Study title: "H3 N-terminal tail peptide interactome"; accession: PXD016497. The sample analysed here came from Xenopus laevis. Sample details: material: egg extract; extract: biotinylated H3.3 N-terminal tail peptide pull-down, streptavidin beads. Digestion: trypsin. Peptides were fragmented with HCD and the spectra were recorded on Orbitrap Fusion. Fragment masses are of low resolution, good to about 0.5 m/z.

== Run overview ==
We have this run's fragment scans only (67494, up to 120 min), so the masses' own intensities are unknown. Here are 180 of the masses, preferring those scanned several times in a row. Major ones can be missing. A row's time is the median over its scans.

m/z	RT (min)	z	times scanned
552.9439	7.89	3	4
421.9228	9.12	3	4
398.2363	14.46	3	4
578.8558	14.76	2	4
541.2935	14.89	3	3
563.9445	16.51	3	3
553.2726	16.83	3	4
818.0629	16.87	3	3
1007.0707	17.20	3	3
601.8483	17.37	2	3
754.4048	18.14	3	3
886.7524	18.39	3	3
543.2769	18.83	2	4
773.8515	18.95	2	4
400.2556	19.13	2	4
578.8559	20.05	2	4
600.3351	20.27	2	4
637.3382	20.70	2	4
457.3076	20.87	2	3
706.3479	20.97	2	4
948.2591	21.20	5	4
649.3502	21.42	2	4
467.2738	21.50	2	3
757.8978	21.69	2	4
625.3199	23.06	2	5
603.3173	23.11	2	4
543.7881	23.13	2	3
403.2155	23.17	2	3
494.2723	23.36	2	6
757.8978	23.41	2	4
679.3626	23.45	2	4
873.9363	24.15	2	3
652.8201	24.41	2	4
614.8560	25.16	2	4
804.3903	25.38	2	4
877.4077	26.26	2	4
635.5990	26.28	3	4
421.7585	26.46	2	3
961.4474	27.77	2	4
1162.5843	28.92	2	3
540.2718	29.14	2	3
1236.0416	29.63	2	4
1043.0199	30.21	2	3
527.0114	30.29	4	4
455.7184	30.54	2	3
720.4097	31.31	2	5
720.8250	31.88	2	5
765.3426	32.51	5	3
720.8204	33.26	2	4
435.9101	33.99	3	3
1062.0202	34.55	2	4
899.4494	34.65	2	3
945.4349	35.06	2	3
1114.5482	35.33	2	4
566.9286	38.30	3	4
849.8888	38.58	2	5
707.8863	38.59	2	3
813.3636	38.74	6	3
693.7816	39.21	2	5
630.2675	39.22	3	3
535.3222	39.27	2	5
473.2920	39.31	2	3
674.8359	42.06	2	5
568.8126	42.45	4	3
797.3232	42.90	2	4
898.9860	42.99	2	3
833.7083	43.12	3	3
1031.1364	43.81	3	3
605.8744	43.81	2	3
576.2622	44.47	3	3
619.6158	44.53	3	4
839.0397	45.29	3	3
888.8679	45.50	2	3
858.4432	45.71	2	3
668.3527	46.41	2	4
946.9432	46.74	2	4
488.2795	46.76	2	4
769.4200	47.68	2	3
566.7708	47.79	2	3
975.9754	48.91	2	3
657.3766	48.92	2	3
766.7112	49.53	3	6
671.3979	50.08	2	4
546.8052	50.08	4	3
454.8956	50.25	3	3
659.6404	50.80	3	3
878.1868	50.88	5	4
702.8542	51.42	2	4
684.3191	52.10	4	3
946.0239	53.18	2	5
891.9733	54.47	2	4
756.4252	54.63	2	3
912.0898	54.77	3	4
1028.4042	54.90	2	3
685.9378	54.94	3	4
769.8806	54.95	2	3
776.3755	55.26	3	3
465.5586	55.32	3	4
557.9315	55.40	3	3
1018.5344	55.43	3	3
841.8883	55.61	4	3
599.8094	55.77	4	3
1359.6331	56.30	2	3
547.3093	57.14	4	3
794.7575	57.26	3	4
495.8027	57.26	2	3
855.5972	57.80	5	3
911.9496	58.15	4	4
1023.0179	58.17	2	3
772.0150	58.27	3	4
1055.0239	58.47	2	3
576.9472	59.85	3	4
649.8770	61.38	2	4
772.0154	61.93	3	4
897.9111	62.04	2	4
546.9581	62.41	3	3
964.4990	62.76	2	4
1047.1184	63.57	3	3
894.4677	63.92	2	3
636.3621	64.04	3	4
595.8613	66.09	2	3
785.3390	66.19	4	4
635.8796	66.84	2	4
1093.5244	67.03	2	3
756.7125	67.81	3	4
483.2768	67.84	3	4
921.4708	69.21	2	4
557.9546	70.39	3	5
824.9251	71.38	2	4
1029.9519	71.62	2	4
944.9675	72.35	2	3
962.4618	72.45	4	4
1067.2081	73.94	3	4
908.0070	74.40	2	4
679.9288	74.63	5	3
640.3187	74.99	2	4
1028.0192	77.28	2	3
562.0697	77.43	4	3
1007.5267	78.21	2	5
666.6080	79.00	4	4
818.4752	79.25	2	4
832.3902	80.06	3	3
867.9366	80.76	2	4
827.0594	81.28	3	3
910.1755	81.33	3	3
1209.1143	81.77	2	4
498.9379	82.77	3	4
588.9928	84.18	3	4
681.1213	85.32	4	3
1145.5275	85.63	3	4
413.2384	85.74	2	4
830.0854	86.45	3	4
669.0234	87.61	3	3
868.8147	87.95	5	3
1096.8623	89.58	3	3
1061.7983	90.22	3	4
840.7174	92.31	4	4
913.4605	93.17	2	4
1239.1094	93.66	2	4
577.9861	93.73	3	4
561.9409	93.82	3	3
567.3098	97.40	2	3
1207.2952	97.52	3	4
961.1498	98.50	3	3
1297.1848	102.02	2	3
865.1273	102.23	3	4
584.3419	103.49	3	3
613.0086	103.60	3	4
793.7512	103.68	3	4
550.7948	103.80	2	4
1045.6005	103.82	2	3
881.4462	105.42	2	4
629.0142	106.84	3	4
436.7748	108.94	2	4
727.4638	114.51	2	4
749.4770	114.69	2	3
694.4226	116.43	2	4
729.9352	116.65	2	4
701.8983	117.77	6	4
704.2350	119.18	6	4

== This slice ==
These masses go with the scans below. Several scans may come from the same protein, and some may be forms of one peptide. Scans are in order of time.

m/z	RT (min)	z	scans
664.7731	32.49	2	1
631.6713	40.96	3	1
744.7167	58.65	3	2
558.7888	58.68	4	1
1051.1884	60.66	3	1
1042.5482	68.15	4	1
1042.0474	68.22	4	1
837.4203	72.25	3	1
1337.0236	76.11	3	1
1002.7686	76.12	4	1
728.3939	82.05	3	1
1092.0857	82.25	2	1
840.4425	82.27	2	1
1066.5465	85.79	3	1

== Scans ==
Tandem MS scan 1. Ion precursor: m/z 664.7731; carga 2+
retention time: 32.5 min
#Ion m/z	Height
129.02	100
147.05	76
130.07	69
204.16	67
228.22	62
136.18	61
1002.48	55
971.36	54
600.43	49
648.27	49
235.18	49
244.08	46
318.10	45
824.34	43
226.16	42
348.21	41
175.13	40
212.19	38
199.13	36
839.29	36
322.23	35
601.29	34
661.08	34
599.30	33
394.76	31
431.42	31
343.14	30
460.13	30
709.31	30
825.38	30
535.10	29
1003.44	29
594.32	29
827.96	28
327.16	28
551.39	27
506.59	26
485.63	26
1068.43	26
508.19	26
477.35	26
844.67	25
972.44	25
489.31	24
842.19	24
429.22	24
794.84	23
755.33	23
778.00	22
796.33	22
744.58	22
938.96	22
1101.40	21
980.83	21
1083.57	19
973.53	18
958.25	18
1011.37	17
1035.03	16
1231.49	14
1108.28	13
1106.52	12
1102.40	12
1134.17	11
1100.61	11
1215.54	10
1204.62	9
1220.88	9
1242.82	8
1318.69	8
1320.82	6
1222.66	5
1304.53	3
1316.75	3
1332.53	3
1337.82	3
Top candidate: GGNEFDDFENGK (0.99)
Labelled peaks:
y1-H2O	129.02
y1	147.05
y2	204.16
y8	971.36
y3	318.10
y7	824.34
y6	709.31
y5	594.32
y8 iso1	972.44
y4-H2O	429.22
b9	1011.37
b10-NH3	1108.28

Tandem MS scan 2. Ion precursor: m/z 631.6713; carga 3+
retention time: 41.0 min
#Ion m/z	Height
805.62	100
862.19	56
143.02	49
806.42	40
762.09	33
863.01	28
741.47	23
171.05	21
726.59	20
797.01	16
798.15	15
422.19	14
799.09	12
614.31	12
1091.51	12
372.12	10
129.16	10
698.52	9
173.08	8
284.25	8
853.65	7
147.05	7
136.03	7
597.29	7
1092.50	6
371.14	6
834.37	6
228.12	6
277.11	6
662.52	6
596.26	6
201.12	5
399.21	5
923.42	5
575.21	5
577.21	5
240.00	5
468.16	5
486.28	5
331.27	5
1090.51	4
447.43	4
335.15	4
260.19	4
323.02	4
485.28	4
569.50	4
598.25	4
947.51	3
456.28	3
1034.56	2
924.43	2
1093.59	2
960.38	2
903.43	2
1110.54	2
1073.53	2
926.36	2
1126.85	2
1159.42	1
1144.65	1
Top candidate: GILSAANRLEAAEMYRK (0.99)
Labelled peaks:
y14(2+)	805.62
y15(2+)	862.19
a2	143.02
y13(2+)	762.09
b2	171.05
y12(2+)	726.59
y1-H2O	129.16
b3	284.25
y1	147.05
Y immonium	136.03
y4	597.29
b4	371.14
y6(2+)	399.21
y9	1110.54

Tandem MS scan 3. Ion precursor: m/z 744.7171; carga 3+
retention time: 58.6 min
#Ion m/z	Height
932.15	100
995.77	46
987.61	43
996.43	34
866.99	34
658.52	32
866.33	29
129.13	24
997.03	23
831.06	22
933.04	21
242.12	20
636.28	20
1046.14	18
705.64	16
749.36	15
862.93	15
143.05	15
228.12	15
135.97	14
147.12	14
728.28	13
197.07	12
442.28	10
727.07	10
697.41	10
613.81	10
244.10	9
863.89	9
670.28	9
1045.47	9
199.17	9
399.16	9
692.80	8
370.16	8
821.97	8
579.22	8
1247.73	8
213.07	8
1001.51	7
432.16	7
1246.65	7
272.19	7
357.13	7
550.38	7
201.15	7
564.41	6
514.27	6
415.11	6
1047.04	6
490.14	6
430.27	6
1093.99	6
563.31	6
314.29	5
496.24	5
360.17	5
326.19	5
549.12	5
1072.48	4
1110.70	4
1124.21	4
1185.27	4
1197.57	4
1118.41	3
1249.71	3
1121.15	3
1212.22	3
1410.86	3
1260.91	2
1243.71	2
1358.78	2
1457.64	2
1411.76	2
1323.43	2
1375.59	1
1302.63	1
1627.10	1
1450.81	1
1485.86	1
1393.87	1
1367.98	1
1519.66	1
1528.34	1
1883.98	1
Top candidate: AAVQMAEQHRDFVIGFISGR (0.99)
Labelled peaks:
y16(2+)	932.15
y17(2+)	996.43
y17-H2O(3+)	658.52
y15(2+)	866.33
y14(2+)	831.06
b3	242.12
y6	636.28
y7	749.36
b2	143.05
y18(3+)	697.41
y18(2+)	1045.47
b12(2+)	692.80
b4	370.16
y14-H2O(2+)	821.97
y5	579.22
y4	432.16
y10	1110.70
y11-NH3	1249.71

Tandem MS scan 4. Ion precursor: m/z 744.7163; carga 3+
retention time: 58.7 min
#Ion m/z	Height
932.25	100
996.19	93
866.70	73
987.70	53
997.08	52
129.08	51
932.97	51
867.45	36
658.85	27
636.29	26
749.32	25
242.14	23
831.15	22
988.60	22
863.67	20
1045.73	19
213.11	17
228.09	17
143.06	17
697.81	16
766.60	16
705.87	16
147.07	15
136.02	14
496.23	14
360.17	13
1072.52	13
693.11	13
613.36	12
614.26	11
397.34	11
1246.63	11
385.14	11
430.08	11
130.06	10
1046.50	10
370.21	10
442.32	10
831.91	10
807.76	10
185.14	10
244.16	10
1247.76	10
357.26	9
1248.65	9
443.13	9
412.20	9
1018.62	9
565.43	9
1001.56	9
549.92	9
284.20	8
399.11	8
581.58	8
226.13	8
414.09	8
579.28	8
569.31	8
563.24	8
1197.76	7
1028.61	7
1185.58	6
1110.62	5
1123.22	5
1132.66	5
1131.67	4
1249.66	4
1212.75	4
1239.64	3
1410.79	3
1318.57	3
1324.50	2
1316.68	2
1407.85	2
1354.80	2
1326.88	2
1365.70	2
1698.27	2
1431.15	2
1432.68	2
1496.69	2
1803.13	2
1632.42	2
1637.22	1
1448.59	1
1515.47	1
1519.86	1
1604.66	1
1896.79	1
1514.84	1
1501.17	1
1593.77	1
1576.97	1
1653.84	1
Same precursor as scan 3 and at about the same time. Shared peaks include scan 3's y6, y7, y10, y14(2+), y15(2+), y16(2+), y17(2+) and y18(2+).
Top candidate: AAVQMAEQHRDFVIGFISGR (0.99)
Labelled peaks:
y16(2+)	932.25
y17(2+)	996.19
y15(2+)	866.70
y6	636.29
y7	749.32
b3	242.14
y14(2+)	831.15
y18(2+)	1045.73
b2	143.06
y13(2+)	766.60
b12(2+)	693.11
b4	370.21
y4-H2O	414.09
y5	579.28
y10	1110.62
b15	1653.84

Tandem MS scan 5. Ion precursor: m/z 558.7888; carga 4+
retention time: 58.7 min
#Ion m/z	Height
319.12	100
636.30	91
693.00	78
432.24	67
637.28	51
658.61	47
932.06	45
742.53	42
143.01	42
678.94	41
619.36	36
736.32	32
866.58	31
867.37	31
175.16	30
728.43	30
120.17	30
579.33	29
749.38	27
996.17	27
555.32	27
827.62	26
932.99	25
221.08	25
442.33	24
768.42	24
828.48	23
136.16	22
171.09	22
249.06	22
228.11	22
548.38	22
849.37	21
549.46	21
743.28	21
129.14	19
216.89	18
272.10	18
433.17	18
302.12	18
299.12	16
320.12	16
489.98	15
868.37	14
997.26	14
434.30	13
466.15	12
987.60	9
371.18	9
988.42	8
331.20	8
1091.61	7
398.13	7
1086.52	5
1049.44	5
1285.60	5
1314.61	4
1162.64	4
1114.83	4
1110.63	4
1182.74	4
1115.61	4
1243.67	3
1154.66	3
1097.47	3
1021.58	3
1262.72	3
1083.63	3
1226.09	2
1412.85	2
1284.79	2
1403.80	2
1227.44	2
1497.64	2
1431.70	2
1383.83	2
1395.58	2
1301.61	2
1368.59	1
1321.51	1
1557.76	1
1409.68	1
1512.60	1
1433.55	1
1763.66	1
The same neutral mass as scan 4, in a different charge state and at about the same time. The peaks in common include scan 4's b12(2+), y5, y6, y7, y10, y15(2+), y16(2+) and y17(2+).
Top candidate: AAVQMAEQHRDFVIGFISGR (0.99)
Labelled peaks:
y3	319.12
y6	636.30
b12(2+)	693.00
y4	432.24
y16(2+)	932.06
b13(2+)	742.53
b2	143.01
b11(2+)	619.36
y15(2+)	866.58
y1	175.16
F immonium	120.17
y5	579.33
y7	749.38
y17(2+)	996.17
b15(2+)	827.62
y4(2+)	216.89
y4 iso1	433.17
y3-NH3	302.12
y10	1110.63
y12	1403.80

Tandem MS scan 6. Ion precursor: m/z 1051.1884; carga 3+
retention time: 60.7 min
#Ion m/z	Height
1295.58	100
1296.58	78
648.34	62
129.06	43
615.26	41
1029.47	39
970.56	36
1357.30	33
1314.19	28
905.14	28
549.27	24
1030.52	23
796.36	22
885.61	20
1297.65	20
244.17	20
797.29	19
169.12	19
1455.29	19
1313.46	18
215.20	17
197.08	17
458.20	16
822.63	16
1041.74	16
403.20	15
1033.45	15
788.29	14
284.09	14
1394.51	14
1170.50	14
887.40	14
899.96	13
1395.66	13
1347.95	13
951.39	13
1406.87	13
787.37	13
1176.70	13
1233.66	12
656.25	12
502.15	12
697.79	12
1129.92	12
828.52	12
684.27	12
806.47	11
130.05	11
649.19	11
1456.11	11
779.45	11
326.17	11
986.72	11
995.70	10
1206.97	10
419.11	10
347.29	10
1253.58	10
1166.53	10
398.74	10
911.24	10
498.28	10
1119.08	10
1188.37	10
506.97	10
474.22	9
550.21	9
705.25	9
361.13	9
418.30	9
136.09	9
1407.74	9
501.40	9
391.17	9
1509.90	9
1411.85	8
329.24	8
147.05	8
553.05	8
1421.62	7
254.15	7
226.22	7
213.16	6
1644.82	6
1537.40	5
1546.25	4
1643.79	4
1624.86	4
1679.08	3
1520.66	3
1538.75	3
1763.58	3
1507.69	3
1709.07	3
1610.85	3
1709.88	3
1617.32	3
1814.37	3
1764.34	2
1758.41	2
Top candidate: TKVENGEGTIPVESSDIVPTWDGIQHGER with an M+1 precursor (0.85); or something unlisted (0.15)
Labelled peaks:
y11	1295.58
y11 iso1	1296.58
y11(2+)	648.34
b10	1029.47
y9(2+)	549.27
b10 iso1	1030.52
y7	796.36
b4	458.20
b16(2+)	822.63
y12	1394.51
a8	787.37
y12(2+)	697.79
y21(3+) or y7-NH3	779.45
b23(2+)	1206.97
y7(2+)	398.74
y8	911.24
y4	498.28
y3	361.13
y26(2+)	1411.85
b3	329.24
b2-NH3	213.16
b16	1643.79
y13	1507.69

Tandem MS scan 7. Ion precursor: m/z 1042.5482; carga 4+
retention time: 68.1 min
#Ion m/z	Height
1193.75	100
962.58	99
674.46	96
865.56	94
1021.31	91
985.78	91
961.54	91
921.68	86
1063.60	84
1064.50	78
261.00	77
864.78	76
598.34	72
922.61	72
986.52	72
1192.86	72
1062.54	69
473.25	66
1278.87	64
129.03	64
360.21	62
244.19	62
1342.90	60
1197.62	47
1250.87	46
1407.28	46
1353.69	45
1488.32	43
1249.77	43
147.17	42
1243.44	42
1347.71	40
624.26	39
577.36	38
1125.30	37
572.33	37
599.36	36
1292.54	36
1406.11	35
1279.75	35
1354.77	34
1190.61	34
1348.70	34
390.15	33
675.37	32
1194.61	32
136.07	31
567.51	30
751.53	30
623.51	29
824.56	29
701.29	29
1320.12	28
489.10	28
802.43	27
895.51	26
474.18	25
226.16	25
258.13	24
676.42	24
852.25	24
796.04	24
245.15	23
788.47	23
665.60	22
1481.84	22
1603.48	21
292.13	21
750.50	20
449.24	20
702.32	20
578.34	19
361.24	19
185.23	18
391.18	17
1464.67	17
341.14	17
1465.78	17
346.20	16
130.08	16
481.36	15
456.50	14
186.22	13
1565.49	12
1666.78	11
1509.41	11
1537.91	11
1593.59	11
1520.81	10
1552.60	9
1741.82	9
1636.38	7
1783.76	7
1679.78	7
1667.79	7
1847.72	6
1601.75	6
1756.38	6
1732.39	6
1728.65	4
Top candidate: RVVKDPAMVHLTPGVQIQAGGDDLGQQYQTPYEVIVNK with an M+3 precursor (0.98)
Labelled peaks:
b12(2+)	674.46
b19(2+)	1021.31
b18(2+)	985.78
y8	961.54
b17(2+)	921.68
y2	261.00
b5	598.34
y9	1062.54
y4	473.25
y3	360.21
y11	1353.69
b24(2+)	1249.77
y1	147.17
b12	1347.71
y5	572.33
b5 iso1	599.36
b27(2+)	1406.11
y11 iso1	1354.77
y10	1190.61
b12 iso1	1348.70
Y immonium	136.07
b10(2+)	567.51
b14(2+)	751.53
y6	701.29
b26(3+)	895.51
y4 iso1	474.18
b23(3+)	796.04
y12	1481.84
b8(2+)	449.24
y3 iso1	361.24
y12-NH3	1464.67
y12-NH3 iso1	1465.78
y8(2+)	481.36
y14	1666.78
y33(2+)	1783.76
y14 iso1	1667.79
b32(2+)	1732.39

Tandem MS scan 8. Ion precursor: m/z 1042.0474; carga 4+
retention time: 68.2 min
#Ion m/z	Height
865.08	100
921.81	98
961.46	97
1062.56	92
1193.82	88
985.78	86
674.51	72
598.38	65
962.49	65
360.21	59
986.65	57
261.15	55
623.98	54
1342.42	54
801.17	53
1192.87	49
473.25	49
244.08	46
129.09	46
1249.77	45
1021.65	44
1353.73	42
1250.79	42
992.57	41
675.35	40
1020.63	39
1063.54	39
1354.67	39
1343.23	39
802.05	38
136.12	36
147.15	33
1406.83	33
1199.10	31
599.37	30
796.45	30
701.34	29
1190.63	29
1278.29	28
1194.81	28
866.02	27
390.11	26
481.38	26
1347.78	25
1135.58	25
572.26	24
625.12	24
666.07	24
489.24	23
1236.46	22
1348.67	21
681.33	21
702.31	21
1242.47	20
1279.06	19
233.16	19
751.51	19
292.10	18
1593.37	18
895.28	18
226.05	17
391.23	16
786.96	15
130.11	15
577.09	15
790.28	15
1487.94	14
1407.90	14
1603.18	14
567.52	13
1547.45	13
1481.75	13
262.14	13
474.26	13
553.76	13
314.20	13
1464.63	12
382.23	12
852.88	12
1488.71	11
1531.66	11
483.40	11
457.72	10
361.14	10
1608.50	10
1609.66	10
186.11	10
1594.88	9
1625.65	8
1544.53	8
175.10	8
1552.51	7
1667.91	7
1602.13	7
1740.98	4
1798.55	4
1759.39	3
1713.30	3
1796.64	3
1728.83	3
Top candidate: RVVKDPAMVHLTPGVQIQAGGDDLGQQYQTPYEVIVNK with an M+1 precursor (0.98)
Labelled peaks:
b16(2+)	865.08
b17(2+)	921.81
y8	961.46
y9	1062.56
b18(2+)	985.78
b12(2+)	674.51
b5	598.38
y8 iso1	962.49
y3	360.21
y2	261.15
b11(2+)	623.98
b26(2+)	1342.42
b15(2+)	801.17
y4	473.25
y2-NH3	244.08
a1 or y1-H2O	129.09
b24(2+)	1249.77
y11	1353.73
y9 iso1	1063.54
y11 iso1	1354.67
Y immonium	136.12
y1	147.15
b5 iso1	599.37
y6	701.34
y10	1190.63
b25(2+)	1278.29
y8(2+)	481.38
b12	1347.78
b22(2+)	1135.58
y5	572.26
b12 iso1	1348.67
b19(3+)	681.33
b14(2+)	751.51
b30-H2O(2+)	1593.37
b26(3+)	895.28
b28(2+)	1487.94
b10(2+)	567.52
y12	1481.75
y4 iso1	474.26
y12-NH3	1464.63
b4	483.40
y3 iso1	361.14
b30(2+)	1602.13
b33(2+)	1796.64
b16	1728.83

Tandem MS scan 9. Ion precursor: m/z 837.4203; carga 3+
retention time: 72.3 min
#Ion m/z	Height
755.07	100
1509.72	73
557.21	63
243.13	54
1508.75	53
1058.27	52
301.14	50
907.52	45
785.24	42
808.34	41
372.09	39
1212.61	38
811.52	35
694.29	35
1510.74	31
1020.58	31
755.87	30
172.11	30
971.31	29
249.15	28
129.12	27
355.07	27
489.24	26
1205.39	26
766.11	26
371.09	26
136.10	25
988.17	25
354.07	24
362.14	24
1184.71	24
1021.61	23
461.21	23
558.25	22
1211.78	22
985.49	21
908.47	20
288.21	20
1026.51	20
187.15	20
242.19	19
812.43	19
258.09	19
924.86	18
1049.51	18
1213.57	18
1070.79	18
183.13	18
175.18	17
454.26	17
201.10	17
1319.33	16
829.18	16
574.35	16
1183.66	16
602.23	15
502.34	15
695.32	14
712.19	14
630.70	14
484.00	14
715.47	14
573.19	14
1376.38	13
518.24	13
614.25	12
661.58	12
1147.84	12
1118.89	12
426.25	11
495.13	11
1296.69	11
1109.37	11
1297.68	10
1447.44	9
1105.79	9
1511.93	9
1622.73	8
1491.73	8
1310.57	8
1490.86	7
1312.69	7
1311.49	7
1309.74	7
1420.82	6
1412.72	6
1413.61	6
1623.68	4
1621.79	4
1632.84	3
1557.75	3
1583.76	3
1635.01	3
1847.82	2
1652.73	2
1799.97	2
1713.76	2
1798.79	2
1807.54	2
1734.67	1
Top candidate: NGEAFQNQLPDLYIVNHPEVGR (0.99)
Labelled peaks:
y13(2+)	755.07
y5	557.21
y13	1508.75
b3	301.14
y8	907.52
y7	808.34
b4	372.09
y14(2+)	811.52
y6	694.29
y9	1020.58
b2	172.11
b4-NH3	355.07
Y immonium	136.10
b4-H2O	354.07
y9 iso1	1021.61
y5 iso1	558.25
b9-NH3	985.49
y8 iso1	908.47
y1	175.18
y8(2+)	454.26
y10	1183.66
y6 iso1	695.32
y11	1296.69
y11 iso1	1297.68
y19(2+)	1105.79
y13-NH3	1491.73
b12-NH3	1310.57
b12-NH3 iso1	1311.49
b12-H2O	1309.74
y14	1621.79
b16-NH3	1799.97
b16-H2O	1798.79

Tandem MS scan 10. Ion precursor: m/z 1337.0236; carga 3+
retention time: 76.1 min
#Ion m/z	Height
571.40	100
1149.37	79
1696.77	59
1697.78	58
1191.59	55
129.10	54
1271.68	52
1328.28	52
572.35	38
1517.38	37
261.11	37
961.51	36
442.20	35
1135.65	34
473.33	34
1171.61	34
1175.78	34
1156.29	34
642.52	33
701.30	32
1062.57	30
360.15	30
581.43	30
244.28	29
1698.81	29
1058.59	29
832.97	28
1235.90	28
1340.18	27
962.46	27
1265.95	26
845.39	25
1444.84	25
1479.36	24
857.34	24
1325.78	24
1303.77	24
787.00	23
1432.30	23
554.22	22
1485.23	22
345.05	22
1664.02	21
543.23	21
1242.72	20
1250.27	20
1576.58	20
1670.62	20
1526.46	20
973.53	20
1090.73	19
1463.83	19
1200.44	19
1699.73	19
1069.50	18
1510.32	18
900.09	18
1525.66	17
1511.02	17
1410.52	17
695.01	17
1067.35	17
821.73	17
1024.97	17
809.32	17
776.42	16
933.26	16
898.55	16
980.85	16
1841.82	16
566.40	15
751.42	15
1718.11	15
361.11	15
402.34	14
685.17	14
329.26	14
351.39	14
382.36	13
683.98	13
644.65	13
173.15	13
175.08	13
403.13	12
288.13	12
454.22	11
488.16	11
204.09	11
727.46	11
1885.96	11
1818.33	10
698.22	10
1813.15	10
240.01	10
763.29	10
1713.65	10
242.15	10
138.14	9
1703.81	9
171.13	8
Top candidate: VVKDPAMVHLTPGVQIQAGGDDLGQQYQTPYEVIVNK with an M+1 precursor (0.98)
Labelled peaks:
b11	1191.59
y1-H2O	129.10
b12-NH3	1271.68
b26(2+)	1328.28
y5	572.35
y2	261.11
y8	961.51
b4	442.20
y4	473.33
b23(2+)	1171.61
y6	701.30
y9	1062.57
y3	360.15
y8 iso1	962.46
b14	1444.84
y36(3+)	1303.77
b15(2+)	787.00
b35(3+)	1250.27
y18-H2O(2+)	1024.97
y6(2+)	351.39
a2	171.13

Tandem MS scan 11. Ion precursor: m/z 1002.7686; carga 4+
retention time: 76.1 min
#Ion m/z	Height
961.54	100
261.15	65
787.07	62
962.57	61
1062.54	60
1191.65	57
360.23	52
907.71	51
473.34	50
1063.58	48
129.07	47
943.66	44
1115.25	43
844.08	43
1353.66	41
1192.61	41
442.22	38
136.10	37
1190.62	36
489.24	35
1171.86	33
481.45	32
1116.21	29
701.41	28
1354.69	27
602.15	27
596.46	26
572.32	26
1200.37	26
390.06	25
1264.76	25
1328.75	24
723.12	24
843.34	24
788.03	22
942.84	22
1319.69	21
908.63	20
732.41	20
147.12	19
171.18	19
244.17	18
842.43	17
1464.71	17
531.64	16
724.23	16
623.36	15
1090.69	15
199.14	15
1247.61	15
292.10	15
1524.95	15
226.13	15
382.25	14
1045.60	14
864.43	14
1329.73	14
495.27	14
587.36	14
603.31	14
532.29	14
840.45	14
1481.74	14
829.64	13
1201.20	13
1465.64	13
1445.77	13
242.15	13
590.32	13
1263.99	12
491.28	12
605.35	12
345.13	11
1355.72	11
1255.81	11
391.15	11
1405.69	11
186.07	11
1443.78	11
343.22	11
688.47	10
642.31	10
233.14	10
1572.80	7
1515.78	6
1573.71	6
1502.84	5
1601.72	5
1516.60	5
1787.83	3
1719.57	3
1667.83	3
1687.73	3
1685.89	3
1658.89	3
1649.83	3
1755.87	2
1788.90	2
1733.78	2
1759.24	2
Top candidate: VVKDPAMVHLTPGVQIQAGGDDLGQQYQTPYEVIVNK (0.99)
Labelled peaks:
y8	961.54
y2	261.15
b15(2+)	787.07
y8 iso1	962.57
y9	1062.54
b11	1191.65
y3	360.23
b17(2+)	907.71
y4	473.34
y9 iso1	1063.58
y1-H2O	129.07
b22(2+)	1115.25
y11	1353.66
b11 iso1	1192.61
b4	442.22
Y immonium	136.10
y10	1190.62
b9(2+)	489.24
b23(2+)	1171.86
y8(2+)	481.45
y6	701.41
y11 iso1	1354.69
b11(2+)	596.46
y5	572.32
b24(2+)	1200.37
b14(2+)	723.12
b25(3+) or b16(2+)	843.34
y1	147.12
a2	171.18
y2-NH3	244.17
y12-NH3 or b28-H2O(2+)	1464.71
b10	1090.69
b2	199.14
y9-NH3	1045.60
y7	864.43
b8	840.45
y12	1481.74
b25(2+)	1263.99
y3-NH3	343.22
b16-H2O	1667.83
b16	1685.89
y14-NH3	1649.83

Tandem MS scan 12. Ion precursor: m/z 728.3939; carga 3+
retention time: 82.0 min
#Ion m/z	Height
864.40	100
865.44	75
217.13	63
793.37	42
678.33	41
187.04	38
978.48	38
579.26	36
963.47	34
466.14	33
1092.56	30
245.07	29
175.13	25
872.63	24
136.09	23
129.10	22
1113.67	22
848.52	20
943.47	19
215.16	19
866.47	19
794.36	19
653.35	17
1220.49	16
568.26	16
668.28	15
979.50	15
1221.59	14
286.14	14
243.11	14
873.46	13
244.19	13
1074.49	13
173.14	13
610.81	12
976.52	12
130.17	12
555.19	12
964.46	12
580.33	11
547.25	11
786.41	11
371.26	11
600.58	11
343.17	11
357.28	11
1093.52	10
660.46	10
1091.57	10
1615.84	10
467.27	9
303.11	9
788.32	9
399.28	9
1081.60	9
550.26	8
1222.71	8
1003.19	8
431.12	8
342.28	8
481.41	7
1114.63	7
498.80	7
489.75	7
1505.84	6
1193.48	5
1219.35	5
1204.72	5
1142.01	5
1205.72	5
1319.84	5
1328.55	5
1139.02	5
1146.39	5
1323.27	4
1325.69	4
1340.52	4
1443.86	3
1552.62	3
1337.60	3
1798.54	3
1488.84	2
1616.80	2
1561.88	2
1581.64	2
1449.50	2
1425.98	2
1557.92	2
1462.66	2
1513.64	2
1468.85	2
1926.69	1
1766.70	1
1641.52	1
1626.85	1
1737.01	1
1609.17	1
Top candidate: MIVSHPSLLNQVADVLYQR (0.99)
Labelled peaks:
y7	864.40
a2	217.13
y6	793.37
y5	678.33
b9	978.48
y4	579.26
y8	963.47
y3	466.14
b10	1092.56
b2	245.07
y1	175.13
Y immonium	136.09
y6 iso1	794.36
b11	1220.49
b5	568.26
b9 iso1	979.50
b11 iso1	1221.59
y2-NH3	286.14
b10-H2O or y9-NH3	1074.49
b11(2+)	610.81
y8 iso1	964.46
y4 iso1	580.33
b10(2+)	547.25
b10 iso1	1093.52
b12(2+)	660.46
y9	1091.57
y14	1615.84
y3 iso1	467.27
y2	303.11
b5-H2O	550.26
b4	431.12
b9(2+)	489.75
b14	1505.84
b12	1319.84
y14 iso1	1616.80

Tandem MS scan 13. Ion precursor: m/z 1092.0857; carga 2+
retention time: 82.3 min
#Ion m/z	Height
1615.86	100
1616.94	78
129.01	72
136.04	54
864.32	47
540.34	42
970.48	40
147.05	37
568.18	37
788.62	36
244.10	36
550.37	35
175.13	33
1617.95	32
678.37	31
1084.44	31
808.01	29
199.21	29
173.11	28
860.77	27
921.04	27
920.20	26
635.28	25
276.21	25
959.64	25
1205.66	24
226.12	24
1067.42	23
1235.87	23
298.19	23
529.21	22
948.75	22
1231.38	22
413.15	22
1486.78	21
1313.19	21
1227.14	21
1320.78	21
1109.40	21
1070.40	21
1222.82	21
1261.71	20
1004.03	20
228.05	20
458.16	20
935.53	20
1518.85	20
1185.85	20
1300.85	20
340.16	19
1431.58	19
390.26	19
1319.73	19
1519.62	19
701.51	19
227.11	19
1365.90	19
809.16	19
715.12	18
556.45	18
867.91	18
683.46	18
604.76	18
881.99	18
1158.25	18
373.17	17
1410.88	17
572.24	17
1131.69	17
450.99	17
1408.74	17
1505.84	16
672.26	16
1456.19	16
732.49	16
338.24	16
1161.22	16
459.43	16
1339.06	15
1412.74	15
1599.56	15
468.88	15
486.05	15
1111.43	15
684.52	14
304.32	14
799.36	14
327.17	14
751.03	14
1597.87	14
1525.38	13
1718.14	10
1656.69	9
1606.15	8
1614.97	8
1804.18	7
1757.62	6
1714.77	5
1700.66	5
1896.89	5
Same neutral mass as scan 12, in a different charge state and at about the same time. Shared peaks include scan 12's b5, b12, b14, y1, y5, y7 and y14.
Top candidate: MIVSHPSLLNQVADVLYQR (0.99)
Labelled peaks:
y14	1615.86
y14 iso1	1616.94
Y immonium	136.04
y7	864.32
a5	540.34
y17(2+)	970.48
b5	568.18
b5-H2O	550.37
y1	175.13
y5	678.37
y10	1205.66
b4-H2O	413.15
y13	1518.85
b12	1319.73
b14	1505.84
y14-H2O	1597.87

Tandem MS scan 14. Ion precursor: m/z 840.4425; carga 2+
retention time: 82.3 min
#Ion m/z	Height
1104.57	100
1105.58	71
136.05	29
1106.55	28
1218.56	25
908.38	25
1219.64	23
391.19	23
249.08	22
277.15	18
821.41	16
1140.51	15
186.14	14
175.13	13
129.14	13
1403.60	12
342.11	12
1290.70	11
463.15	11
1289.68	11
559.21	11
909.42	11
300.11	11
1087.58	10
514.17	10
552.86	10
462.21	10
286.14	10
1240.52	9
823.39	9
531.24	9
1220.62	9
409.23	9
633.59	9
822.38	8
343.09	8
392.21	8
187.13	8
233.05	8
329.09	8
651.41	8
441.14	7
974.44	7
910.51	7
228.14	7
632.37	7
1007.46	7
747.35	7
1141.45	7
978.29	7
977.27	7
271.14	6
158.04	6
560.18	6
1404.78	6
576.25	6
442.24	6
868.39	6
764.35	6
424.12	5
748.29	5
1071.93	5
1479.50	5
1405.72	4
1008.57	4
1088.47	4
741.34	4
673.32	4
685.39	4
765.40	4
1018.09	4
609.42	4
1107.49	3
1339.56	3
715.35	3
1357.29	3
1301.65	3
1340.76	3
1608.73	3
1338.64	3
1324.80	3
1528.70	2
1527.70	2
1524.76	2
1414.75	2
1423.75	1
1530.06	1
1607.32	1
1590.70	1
Top candidate: YLNANPVSGLLEYAR (0.99)
Labelled peaks:
y10	1104.57
y10 iso1	1105.58
y11	1218.56
y8	908.38
y11 iso1	1219.64
b3	391.19
a2	249.08
b2	277.15
y7	821.41
y1	175.13
y13	1403.60
y12 iso1	1290.70
y12	1289.68
b5-NH3	559.21
y8 iso1	909.42
y10-NH3	1087.58
y10(2+)	552.86
b4	462.21
y3	409.23
y7 iso1	822.38
y5	651.41
y2-H2O	228.14
y9	1007.46
y6-NH3	747.35
y1-NH3	158.04
y13 iso1	1404.78
b5	576.25
y6	764.35
y9 iso1	1008.57
y10-NH3 iso1	1088.47
b6	673.32

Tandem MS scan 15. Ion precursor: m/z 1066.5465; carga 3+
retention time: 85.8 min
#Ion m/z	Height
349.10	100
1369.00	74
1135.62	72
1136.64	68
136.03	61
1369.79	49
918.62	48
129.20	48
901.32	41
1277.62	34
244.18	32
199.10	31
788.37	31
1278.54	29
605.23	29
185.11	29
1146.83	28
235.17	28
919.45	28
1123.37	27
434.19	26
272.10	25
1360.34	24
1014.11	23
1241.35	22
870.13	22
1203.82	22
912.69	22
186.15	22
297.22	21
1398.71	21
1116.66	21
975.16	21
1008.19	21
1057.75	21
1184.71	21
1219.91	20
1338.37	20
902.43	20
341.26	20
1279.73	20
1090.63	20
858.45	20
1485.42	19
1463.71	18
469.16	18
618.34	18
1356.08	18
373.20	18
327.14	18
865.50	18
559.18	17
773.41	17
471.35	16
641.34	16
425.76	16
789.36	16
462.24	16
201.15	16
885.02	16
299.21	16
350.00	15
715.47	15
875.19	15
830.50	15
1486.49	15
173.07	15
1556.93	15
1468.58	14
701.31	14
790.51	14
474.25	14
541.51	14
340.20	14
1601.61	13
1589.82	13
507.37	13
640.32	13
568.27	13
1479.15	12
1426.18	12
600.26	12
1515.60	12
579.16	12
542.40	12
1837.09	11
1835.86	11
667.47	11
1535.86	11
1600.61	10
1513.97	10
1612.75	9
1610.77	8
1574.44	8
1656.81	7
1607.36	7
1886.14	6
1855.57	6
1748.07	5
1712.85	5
Top candidate: YANLPTGGYEPAQPFQSVAAPHLGLAFQPR (0.90)
Labelled peaks:
b3	349.10
y26(2+)	1369.00
y10	1135.62
Y immonium	136.03
y17(2+)	918.62
y8	901.32
y12	1277.62
y7	788.37
y12 iso1	1278.54
b2	235.17
a4	434.19
y2	272.10
y23(2+)	1241.35
y16(2+)	870.13
y8 iso1	902.43
y14	1463.71
y5	618.34
b5	559.18
y7 iso1	789.36
b4	462.24
y10(2+)	568.27
y5-H2O	600.26
y17	1835.86

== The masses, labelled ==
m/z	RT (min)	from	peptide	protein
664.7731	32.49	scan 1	GGNEFDDFENGK	Double-stranded RNA-specific adenosine deaminase (B7ZR43)
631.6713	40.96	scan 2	GILSAANRLEAAEMYRK	umps.L
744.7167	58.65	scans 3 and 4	AAVQMAEQHRDFVIGFISGR	umps.L
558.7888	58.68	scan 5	AAVQMAEQHRDFVIGFISGR	umps.L
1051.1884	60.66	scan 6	TKVENGEGTIPVESSDIVPTWDGIQHGER with an M+1 precursor	Double-stranded RNA-specific adenosine deaminase (B7ZR43)
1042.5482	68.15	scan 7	RVVKDPAMVHLTPGVQIQAGGDDLGQQYQTPYEVIVNK with an M+3 precursor	umps.L
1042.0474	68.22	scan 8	RVVKDPAMVHLTPGVQIQAGGDDLGQQYQTPYEVIVNK with an M+1 precursor	umps.L
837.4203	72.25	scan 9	NGEAFQNQLPDLYIVNHPEVGR	Double-stranded RNA-specific adenosine deaminase (B7ZR43)
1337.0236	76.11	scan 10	VVKDPAMVHLTPGVQIQAGGDDLGQQYQTPYEVIVNK with an M+1 precursor	umps.L
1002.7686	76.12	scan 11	VVKDPAMVHLTPGVQIQAGGDDLGQQYQTPYEVIVNK	umps.L
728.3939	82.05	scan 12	MIVSHPSLLNQVADVLYQR	umps.L
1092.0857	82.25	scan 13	MIVSHPSLLNQVADVLYQR	umps.L
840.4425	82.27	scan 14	YLNANPVSGLLEYAR	Double-stranded RNA-specific adenosine deaminase (B7ZR43)
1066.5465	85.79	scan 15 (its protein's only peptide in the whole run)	YANLPTGGYEPAQPFQSVAAPHLGLAFQPR	Sorting nexin-33 (A0A974E3G3) (rests on one peptide)

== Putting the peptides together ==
- Scans 1, 6, 9 and 14: 4 peptides of Double-stranded RNA-specific adenosine deaminase (B7ZR43). These scans cover residues 554-565, 835-849, 1090-1118 and 1175-1196 of its 1313 residues.
- Scans 2, 3, 4, 5, 7, 8, 10, 11, 12 and 13: 5 peptides of Uridine 5'-monophosphate synthase (umps.L, Q640C3). These scans cover residues 38-56, 373-430 and 440-456 of its 473 residues.